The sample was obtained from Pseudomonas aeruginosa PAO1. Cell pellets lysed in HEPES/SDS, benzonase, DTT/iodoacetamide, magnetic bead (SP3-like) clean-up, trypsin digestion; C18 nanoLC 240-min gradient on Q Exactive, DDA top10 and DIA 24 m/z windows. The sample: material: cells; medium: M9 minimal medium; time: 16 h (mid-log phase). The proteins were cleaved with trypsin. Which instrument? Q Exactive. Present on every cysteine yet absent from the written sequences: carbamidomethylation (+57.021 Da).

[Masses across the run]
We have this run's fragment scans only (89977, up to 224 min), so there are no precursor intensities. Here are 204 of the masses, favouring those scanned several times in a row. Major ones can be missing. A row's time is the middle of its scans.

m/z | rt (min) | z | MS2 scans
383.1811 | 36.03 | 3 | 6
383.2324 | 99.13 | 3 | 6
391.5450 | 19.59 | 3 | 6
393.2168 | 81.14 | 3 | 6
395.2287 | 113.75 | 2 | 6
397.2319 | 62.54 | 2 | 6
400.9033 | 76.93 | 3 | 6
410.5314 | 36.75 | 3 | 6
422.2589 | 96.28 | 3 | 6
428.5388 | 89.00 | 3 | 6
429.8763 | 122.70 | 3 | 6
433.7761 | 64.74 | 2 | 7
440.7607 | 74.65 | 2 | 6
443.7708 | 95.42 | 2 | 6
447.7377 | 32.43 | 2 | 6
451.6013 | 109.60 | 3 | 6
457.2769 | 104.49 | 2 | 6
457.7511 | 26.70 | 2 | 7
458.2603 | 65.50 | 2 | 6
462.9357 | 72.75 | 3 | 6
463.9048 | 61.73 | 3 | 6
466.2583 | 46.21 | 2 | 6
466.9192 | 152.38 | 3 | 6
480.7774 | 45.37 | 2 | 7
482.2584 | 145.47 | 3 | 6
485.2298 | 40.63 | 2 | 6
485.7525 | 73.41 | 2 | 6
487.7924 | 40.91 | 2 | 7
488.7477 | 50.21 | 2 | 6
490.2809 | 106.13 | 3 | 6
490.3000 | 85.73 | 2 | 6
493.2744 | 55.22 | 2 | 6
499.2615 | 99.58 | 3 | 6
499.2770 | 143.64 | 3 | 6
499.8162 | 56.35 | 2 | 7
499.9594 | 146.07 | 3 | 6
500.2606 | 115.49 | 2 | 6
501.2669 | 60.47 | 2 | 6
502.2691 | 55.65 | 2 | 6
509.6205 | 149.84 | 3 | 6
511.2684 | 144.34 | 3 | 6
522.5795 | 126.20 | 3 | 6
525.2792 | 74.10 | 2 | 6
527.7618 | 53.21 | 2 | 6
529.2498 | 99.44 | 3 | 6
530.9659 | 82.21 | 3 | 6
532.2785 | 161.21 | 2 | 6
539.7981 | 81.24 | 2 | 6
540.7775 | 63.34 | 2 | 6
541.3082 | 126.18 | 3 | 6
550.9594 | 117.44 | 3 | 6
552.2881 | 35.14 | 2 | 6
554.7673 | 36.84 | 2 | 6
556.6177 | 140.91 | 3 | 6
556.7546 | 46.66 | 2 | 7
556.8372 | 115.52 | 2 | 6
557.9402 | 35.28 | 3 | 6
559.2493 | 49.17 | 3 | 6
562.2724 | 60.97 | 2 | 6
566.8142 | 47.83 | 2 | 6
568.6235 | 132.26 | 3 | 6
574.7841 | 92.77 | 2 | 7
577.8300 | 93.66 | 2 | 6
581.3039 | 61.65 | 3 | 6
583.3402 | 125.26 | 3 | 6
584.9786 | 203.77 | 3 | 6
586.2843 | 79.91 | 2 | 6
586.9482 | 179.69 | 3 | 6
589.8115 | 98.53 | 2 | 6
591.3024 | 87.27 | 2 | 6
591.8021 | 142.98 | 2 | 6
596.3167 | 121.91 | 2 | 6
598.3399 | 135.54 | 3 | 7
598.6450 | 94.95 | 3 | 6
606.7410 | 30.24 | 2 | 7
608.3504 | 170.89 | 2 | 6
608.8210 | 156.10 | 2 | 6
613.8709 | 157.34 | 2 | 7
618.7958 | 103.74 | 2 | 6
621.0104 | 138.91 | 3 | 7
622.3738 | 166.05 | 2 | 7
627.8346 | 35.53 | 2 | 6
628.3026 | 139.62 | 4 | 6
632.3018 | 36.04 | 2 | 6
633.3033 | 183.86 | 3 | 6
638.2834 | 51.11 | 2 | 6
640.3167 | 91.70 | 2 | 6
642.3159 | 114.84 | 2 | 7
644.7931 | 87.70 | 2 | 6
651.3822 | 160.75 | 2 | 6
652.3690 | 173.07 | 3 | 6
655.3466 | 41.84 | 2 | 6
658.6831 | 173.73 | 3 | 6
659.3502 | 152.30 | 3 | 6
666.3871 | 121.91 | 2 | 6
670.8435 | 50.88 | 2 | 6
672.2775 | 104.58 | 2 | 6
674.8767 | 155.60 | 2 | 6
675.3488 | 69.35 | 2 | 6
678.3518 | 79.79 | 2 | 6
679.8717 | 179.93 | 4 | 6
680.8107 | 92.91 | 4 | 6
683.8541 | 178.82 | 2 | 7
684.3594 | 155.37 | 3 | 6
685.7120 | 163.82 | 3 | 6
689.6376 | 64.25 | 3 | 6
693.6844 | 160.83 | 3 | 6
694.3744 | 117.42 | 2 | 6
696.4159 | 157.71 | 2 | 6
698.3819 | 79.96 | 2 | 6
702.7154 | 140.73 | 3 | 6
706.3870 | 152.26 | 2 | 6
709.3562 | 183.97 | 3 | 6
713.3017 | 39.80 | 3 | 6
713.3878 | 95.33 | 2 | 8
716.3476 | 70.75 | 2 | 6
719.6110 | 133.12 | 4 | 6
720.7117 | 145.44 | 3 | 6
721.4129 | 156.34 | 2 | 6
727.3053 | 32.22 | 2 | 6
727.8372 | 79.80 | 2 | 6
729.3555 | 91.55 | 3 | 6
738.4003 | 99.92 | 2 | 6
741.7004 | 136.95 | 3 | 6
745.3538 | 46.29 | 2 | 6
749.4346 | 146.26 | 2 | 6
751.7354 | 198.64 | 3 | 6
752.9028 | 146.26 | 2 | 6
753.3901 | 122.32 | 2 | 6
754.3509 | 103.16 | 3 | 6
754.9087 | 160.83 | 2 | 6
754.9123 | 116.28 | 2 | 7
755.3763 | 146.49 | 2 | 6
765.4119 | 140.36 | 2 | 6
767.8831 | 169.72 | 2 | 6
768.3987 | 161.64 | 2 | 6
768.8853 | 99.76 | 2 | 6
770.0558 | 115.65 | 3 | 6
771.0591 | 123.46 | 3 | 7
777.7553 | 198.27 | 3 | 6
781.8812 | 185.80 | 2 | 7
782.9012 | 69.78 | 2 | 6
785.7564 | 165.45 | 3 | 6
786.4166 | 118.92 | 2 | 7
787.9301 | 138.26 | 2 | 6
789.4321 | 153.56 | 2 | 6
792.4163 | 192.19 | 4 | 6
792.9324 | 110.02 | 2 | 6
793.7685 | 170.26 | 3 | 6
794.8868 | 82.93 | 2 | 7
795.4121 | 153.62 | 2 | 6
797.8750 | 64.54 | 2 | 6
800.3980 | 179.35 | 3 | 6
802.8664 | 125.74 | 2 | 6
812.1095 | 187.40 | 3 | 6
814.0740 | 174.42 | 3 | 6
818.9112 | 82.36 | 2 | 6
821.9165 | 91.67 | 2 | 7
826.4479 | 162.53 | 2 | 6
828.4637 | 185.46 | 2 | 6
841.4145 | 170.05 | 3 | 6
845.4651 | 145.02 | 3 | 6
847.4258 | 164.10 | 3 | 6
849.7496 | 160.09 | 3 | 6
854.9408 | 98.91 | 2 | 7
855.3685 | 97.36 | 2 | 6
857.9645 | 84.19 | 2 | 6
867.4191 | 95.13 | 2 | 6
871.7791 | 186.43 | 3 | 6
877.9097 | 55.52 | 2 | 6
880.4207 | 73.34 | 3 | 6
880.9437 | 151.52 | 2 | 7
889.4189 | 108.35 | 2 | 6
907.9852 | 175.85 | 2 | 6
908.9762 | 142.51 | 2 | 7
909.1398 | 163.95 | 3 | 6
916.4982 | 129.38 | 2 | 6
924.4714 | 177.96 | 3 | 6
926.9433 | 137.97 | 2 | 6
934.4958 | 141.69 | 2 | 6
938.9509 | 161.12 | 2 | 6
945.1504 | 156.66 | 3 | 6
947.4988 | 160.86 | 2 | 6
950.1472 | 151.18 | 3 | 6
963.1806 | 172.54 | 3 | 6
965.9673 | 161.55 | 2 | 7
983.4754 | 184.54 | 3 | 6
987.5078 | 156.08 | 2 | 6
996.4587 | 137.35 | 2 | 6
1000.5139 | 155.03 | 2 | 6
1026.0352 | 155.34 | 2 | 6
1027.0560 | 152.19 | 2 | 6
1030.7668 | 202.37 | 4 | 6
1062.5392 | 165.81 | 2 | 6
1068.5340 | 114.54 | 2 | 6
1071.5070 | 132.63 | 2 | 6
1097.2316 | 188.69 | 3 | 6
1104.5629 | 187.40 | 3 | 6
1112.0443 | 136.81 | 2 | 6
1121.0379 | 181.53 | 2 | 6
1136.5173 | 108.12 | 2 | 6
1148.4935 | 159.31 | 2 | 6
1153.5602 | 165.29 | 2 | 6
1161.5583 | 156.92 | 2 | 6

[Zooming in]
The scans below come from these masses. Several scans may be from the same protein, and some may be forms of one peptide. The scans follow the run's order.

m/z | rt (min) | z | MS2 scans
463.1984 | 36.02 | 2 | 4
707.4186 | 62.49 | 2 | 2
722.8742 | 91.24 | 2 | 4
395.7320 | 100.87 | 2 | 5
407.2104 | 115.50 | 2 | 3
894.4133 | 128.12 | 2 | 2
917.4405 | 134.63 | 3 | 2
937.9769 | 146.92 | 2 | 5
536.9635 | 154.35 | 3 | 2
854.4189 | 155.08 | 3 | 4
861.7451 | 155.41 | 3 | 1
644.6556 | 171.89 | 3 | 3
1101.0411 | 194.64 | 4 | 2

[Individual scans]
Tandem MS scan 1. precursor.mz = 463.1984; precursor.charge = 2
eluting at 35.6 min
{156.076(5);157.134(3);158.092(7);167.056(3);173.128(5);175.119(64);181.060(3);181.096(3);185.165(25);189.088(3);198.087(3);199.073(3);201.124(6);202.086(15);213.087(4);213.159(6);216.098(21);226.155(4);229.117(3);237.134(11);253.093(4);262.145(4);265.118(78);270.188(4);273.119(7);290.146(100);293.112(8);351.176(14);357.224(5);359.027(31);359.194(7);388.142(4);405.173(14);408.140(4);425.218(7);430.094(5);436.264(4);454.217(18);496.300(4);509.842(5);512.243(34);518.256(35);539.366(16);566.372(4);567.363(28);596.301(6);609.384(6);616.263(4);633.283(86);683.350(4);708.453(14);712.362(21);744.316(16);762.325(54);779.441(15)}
What it could be:
- YEDLDDR - secure, 99%
Ion assignments: 158.092 is y1-NH3, 175.119 is y1, 229.117 is internal DL, 265.118 is a2, 273.119 is y2-NH3, 290.146 is y2, 293.112 is b2, 388.142 is y3-NH3, 405.173 is y3, 408.140 is b3, 518.256 is y4, 616.263 is y5-NH3, 633.283 is y5, 744.316 is y6-H2O, 762.325 is y6
Probable second peptide in the scan: SLRPLPDK, 2+, precursor 463.28. Ions: 201.124 is b2, 357.224 is b3, 359.194 is y3, 567.363 is b5, 779.441 is b7

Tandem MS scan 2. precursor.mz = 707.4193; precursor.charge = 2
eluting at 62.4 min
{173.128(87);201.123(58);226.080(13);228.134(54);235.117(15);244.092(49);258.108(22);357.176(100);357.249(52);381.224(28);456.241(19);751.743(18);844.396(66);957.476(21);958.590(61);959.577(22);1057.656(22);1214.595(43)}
What it could be:
- INEVTATTVKPIK - probable, 90%
Ion assignments: 173.128 is internal VT-CO, 201.123 is internal VT, 226.080 is internal NE-H2O, 228.134 is b2, 244.092 is internal NE, 357.176 is b3, 357.249 is y3, 456.241 is b4, 958.590 is y9, 1057.656 is y10

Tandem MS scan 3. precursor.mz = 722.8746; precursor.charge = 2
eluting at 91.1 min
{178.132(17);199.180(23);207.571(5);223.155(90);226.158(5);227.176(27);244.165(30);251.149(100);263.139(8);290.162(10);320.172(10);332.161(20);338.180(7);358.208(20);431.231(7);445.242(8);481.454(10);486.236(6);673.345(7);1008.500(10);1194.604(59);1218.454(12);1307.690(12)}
What it could be:
- HLSVSTFSVENPK - secure, 99%
Ion assignments: 223.155 is a2, 244.165 is y2, 251.149 is b2, 320.172 is b3-H2O, 338.180 is b3, 358.208 is y3, 673.345 is y6, 1008.500 is y9, 1194.604 is y11, 1307.690 is y12

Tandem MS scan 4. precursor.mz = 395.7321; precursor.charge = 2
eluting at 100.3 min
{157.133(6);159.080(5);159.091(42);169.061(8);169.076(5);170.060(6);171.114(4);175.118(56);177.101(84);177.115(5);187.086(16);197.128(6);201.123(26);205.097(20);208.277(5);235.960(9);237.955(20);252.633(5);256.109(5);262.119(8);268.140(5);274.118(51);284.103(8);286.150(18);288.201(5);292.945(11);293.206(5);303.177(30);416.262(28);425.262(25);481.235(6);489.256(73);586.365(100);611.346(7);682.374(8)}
What it could be:
- GFGLLQR - secure, 98%
Ion assignments: 171.114 is internal GL, 175.118 is y1, 177.101 is a2, 187.086 is b2-H2O, 205.097 is b2, 262.119 is b3, 286.150 is y2-NH3, 303.177 is y2, 416.262 is y3, 586.365 is y5

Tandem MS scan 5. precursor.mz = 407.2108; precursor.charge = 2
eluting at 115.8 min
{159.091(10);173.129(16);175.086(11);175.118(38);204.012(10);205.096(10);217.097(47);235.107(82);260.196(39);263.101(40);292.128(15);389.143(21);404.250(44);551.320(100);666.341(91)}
What it could be:
- FDFGSLK - secure, 99%
Ion assignments: 205.096 is internal FG, 235.107 is a2, 260.196 is y2, 263.101 is b2, 292.128 is internal FGS, 404.250 is y4, 551.320 is y5, 666.341 is y6

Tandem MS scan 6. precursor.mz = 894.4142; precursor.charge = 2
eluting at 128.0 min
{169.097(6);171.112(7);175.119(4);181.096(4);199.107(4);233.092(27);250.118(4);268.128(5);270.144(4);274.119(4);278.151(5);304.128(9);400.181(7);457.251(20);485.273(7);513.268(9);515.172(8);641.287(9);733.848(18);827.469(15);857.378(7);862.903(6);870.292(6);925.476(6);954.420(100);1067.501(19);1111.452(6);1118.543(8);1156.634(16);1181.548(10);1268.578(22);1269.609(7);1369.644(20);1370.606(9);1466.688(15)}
What it could be:
- YSAPTSNLPSEFSEMK - secure, 99%
Ion assignments: 169.097 is internal AP, 171.112 is internal PT-CO, 181.096 is internal PT-H2O, 199.107 is internal PT, 233.092 is b2-H2O, 270.144 is internal APT, 278.151 is y2, 304.128 is b3-H2O, 400.181 is internal PTSN, 513.268 is internal PTSNL, 641.287 is y5, 733.848 is y13²⁺, 857.378 is y7, 954.420 is y8, 1067.501 is y9, 1181.548 is y10, 1268.578 is y11, 1369.644 is y12, 1466.688 is y13

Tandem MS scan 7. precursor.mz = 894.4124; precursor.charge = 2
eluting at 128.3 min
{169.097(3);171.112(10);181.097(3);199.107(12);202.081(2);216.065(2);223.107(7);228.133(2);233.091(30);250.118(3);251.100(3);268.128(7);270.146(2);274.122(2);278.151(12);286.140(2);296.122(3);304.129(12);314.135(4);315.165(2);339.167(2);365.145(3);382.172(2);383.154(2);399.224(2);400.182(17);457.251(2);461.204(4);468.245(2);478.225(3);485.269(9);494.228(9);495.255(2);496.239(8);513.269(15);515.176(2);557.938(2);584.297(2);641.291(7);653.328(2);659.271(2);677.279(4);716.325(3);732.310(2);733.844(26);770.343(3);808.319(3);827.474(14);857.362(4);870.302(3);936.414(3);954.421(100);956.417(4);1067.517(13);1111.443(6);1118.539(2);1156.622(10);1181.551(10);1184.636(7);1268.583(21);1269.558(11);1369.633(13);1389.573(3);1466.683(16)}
The same precursor as scan 6 and at about the same time. The peaks in common include scan 6's y7, y8, y9, y10, y11, y12, y13 and y13²⁺.
What it could be:
- YSAPTSNLPSEFSEMK - secure, 99%
Ion assignments: 169.097 is internal AP, 171.112 is internal PT-CO, 181.097 is internal PT-H2O, 199.107 is internal PT, 202.081 is internal SN, 223.107 is a2, 228.133 is internal NL, 233.091 is b2-H2O, 251.100 is b2, 268.128 is internal PTS-H2O, 270.146 is internal APT, 278.151 is y2, 286.140 is internal PTS, 296.122 is internal PSE-H2O, 304.129 is b3-H2O, 314.135 is internal PSE, 315.165 is internal SNL, 400.182 is internal PTSN, 461.204 is internal PSEF, 494.228 is y4, 513.269 is internal PTSNL, 641.291 is y5, 677.279 is internal PSEFSE, 733.844 is y13²⁺, 770.343 is y6, 857.362 is y7, 936.414 is y8-H2O, 954.421 is y8, 1067.517 is y9, 1181.551 is y10, 1268.583 is y11, 1369.633 is y12, 1466.683 is y13

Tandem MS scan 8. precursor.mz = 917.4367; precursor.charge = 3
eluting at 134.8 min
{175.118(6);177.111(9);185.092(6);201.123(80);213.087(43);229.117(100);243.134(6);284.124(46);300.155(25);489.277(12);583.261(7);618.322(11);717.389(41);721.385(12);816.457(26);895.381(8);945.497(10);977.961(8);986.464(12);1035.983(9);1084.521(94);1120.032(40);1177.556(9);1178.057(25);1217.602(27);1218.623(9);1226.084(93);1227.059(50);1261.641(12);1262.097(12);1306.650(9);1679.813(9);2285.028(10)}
What it could be:
- DLAPDAPVTTQVSTDSNAEVVENSLR with a sodium ion in place of a proton (+21.982 Da) (unlocalised) - probable, 90%
Ion assignments: 175.118 is y1, 185.092 is internal PD-CO, 201.123 is a2, 213.087 is internal PD, 229.117 is b2, 284.124 is internal APD, 300.155 is b3, 489.277 is y4, 618.322 is y5, 717.389 is y6, 816.457 is y7, 945.497 is y8, 977.961 is y18-NH3²⁺, 986.464 is y18²⁺, 1035.983 is y19²⁺, 1084.521 is y20²⁺, 1120.032 is y21²⁺, 1177.556 is y22²⁺, 1178.057 is y22²⁺ iso1, 1217.602 is y11, 1226.084 is y23²⁺

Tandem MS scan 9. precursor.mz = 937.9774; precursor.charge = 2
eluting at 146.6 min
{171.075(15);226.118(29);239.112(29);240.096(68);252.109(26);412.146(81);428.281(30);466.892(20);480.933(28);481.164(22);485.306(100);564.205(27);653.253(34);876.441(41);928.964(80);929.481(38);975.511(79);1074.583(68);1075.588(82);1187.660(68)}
What it could be:
- QQDGSTALVVDFEGPALK - probable, 90%
Ion assignments: 226.118 is internal GPA, 239.112 is b2-H2O, 240.096 is b2-NH3, 412.146 is b4-NH3, 428.281 is y4, 485.306 is y5, 876.441 is y8, 928.964 is parent-H2O²⁺, 975.511 is y9, 1074.583 is y10, 1075.588 is y10 iso1, 1187.660 is y11

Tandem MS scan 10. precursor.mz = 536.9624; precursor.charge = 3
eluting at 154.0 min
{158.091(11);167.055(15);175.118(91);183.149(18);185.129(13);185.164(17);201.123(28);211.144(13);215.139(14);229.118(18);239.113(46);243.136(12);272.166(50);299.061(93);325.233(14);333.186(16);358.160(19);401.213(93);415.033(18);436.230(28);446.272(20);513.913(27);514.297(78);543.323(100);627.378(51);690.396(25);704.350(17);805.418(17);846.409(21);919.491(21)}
What it could be:
- HTPILLEDFPIASR - uncertain, 50%
- HTPILIEDFPIASR - uncertain, 50%
Mass alone cannot separate the I and L versions.
Ion assignments (top candidate): 158.091 is y1-NH3, 175.118 is y1, 239.113 is b2, 272.166 is y5²⁺, 333.186 is y3, 358.160 is internal LED, 446.272 is y4, 543.323 is y5, 690.396 is y6, 805.418 is y7, 919.491 is b8

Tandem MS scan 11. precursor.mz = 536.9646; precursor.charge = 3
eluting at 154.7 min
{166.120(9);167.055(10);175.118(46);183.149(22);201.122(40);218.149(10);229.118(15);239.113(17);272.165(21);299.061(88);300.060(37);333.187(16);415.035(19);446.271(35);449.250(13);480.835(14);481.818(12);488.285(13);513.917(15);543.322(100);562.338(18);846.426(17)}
What it could be:
- HTPILLEDFPIASR - uncertain, 50%
- HTPILIEDFPIASR - uncertain, 50%
Mass alone cannot separate the I and L versions.
Ion assignments (top candidate): 175.118 is y1, 239.113 is b2, 272.165 is y5²⁺, 333.187 is y3, 446.271 is y4, 449.250 is b4, 543.322 is y5, 562.338 is b5

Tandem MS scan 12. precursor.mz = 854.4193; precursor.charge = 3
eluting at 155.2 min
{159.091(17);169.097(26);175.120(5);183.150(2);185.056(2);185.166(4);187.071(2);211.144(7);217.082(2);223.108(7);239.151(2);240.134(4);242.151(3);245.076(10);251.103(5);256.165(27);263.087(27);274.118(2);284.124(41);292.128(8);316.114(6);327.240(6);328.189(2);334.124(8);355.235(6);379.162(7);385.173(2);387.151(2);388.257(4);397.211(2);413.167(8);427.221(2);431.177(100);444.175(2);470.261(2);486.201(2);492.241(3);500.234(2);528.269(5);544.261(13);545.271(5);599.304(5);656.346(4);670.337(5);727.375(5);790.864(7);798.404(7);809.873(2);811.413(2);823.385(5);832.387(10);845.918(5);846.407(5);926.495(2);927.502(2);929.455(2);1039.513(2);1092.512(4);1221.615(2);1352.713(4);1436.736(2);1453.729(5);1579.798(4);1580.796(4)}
What it could be:
- AALVDEAQKPLSETWSYQLPADE - secure, 99%
Ion assignments: 159.091 is imm W, 169.097 is internal PA, 183.150 is internal PL-CO, 187.071 is internal AD, 211.144 is internal PL, 217.082 is internal SE, 223.108 is internal SY-CO, 242.151 is internal QL, 245.076 is y2-H2O, 251.103 is internal SY, 256.165 is b3, 263.087 is y2, 274.118 is internal WS, 284.124 is internal PAD, 292.128 is internal YQ, 316.114 is y3-H2O, 327.240 is a4, 328.189 is internal LVD, 334.124 is y3, 355.235 is b4, 379.162 is internal SYQ, 397.211 is internal LPAD, 413.167 is y4-H2O, 427.221 is internal PLSE, 431.177 is y4, 444.175 is internal DEAQ, 470.261 is b5, 528.269 is internal PLSET, 544.261 is y5, 599.304 is b6, 670.337 is b7, 727.375 is b14²⁺, 798.404 is b8, 811.413 is b15-H2O²⁺, 926.495 is b9, 927.502 is b9 iso1, 1352.713 is b13, 1436.736 is b14-NH3

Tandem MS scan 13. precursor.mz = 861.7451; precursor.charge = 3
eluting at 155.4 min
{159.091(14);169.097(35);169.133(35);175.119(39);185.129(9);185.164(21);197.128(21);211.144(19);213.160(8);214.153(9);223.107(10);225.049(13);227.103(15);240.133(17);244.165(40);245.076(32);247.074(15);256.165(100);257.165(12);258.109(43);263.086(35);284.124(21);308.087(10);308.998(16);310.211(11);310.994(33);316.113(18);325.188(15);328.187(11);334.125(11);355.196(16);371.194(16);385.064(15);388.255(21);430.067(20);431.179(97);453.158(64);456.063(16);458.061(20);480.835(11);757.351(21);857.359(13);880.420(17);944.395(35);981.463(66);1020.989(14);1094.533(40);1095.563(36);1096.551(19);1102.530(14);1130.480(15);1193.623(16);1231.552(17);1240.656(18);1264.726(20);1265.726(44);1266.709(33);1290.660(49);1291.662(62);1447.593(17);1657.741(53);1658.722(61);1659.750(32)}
What it could be: not identified

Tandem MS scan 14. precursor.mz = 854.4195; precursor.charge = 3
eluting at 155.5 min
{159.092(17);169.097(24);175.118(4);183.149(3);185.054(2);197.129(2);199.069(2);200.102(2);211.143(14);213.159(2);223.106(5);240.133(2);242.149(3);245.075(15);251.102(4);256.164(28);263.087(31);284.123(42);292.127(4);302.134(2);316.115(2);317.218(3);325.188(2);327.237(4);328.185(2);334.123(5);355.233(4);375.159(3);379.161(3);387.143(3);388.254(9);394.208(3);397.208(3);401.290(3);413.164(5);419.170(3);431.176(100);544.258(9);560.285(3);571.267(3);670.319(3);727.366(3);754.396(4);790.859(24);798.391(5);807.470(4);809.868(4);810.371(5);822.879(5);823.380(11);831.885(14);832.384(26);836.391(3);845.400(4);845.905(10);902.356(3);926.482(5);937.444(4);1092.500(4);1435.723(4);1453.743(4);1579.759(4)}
The same precursor as scan 12 and at about the same time. The peaks in common include scan 12's b4, b8, b9, b14²⁺, y2, y3, y4 and y5.
What it could be:
- AALVDEAQKPLSETWSYQLPADE - probable, 90%
Ion assignments: 159.092 is imm W, 169.097 is internal PA, 183.149 is internal PL-CO, 200.102 is internal AQ, 211.143 is internal PL, 213.159 is internal LV, 223.106 is internal SY-CO, 242.149 is internal QL, 245.075 is y2-H2O, 251.102 is internal SY, 256.164 is b3, 263.087 is y2, 284.123 is internal PAD, 292.127 is internal YQ, 316.115 is y3-H2O, 327.237 is a4, 328.185 is internal LVD, 334.123 is y3, 355.233 is b4, 379.161 is internal SYQ, 397.208 is internal LPAD, 413.164 is y4-H2O, 431.176 is y4, 544.258 is y5, 727.366 is b14²⁺, 798.391 is b8, 926.482 is b9, 937.444 is y16-H2O²⁺, 1435.723 is b14-H2O, 1453.743 is b14

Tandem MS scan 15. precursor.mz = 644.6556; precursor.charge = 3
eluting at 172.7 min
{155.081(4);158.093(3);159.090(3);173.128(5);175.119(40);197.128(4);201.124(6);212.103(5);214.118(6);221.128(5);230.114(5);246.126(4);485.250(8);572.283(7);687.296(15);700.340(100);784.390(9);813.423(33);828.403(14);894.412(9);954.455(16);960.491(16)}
What it could be:
- ADKQDEIATFLGASYFR - probable, 90%
Ion assignments: 158.093 is y1-NH3, 175.119 is y1, 485.250 is y3, 572.283 is y4, 687.296 is b6, 700.340 is y6, 813.423 is y7, 954.455 is b9-H2O, 960.491 is y8

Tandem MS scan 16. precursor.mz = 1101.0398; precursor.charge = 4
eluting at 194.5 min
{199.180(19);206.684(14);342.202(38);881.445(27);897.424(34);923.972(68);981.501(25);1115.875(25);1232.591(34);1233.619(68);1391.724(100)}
What it could be:
- GTVELVEIPTPDETNDNIVAFWNPETQPEVGKPLDFAYR - uncertain, 60%
Ion assignments: 342.202 is internal VEL, 881.445 is y7, 923.972 is y16²⁺, 1233.619 is b12-H2O, 1391.724 is y12

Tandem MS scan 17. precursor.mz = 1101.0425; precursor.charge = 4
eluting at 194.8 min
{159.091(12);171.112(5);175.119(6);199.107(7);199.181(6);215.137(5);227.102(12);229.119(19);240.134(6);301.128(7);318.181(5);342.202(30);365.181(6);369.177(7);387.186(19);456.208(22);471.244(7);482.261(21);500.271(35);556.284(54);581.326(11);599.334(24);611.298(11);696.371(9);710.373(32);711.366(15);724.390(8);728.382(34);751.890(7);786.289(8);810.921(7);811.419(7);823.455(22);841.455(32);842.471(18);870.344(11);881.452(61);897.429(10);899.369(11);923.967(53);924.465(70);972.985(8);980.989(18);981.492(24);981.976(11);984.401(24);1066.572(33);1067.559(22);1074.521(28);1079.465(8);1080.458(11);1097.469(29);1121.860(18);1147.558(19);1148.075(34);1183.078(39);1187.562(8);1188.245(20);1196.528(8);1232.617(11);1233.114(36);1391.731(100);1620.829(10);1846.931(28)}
What it could be:
- GTVELVEIPTPDETNDNIVAFWNPETQPEVGKPLDFAYR - probable, 90%
Ion assignments: 159.091 is imm W, 171.112 is internal VA, 175.119 is y1, 199.107 is internal PT, 227.102 is internal PE, 229.119 is internal VE, 240.134 is b3-H2O, 301.128 is internal WN, 318.181 is internal VAF, 342.202 is internal VEL, 369.177 is b4-H2O, 387.186 is b4, 456.208 is internal PETQ, 471.244 is internal ELVE, 482.261 is b5-H2O, 500.271 is b5, 556.284 is y4, 581.326 is b6-H2O, 599.334 is b6, 696.371 is y12²⁺, 710.373 is b7-H2O, 728.382 is b7, 751.890 is y13-NH3²⁺, 810.921 is y14²⁺, 811.419 is y14²⁺ iso1, 823.455 is b8-H2O, 841.455 is b8, 881.452 is y7, 923.967 is y16²⁺, 924.465 is y16²⁺ iso1, 980.989 is y17²⁺, 981.492 is y17²⁺ iso1, 1066.572 is y9, 1147.558 is y19²⁺, 1183.078 is y20²⁺, 1187.562 is y31³⁺, 1232.617 is y21²⁺, 1391.731 is y12, 1620.829 is y14, 1846.931 is y16

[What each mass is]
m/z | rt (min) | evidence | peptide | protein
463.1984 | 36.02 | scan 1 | YEDLDDR | opgG
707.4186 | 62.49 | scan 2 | INEVTATTVKPIK | opgG
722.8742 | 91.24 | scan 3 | HLSVSTFSVENPK | opgG
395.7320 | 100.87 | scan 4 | GFGLLQR | opgG
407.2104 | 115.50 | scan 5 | FDFGSLK | opgG
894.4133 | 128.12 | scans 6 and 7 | YSAPTSNLPSEFSEMK | opgG
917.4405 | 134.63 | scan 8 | DLAPDAPVTTQVSTDSNAEVVENSLR and a sodium ion in place of a proton (+21.982 Da), position not fixed by the fragments | opgG
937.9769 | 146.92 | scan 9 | QQDGSTALVVDFEGPALK | opgG
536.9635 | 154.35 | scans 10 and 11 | HTPILLEDFPIASR (I or L uncertain) | trmA
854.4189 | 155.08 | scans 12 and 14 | AALVDEAQKPLSETWSYQLPADE | opgG
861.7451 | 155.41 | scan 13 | unknown | -
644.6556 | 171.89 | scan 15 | ADKQDEIATFLGASYFR | opgG
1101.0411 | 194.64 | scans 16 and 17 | GTVELVEIPTPDETNDNIVAFWNPETQPEVGKPLDFAYR | opgG

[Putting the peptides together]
- Scans 1, 2, 3, 4, 5, 6, 7, 8, 9, 12, 14, 15 and 17: 11 peptides of Glucans biosynthesis protein G (opgG, Q9HUA5). These scans cover residues 53-68, 108-120, 126-132, 155-171, 309-328, 335-341, 359-397, 433-476 and 503-525 of its 525 residues. Scan 16 may belong here too.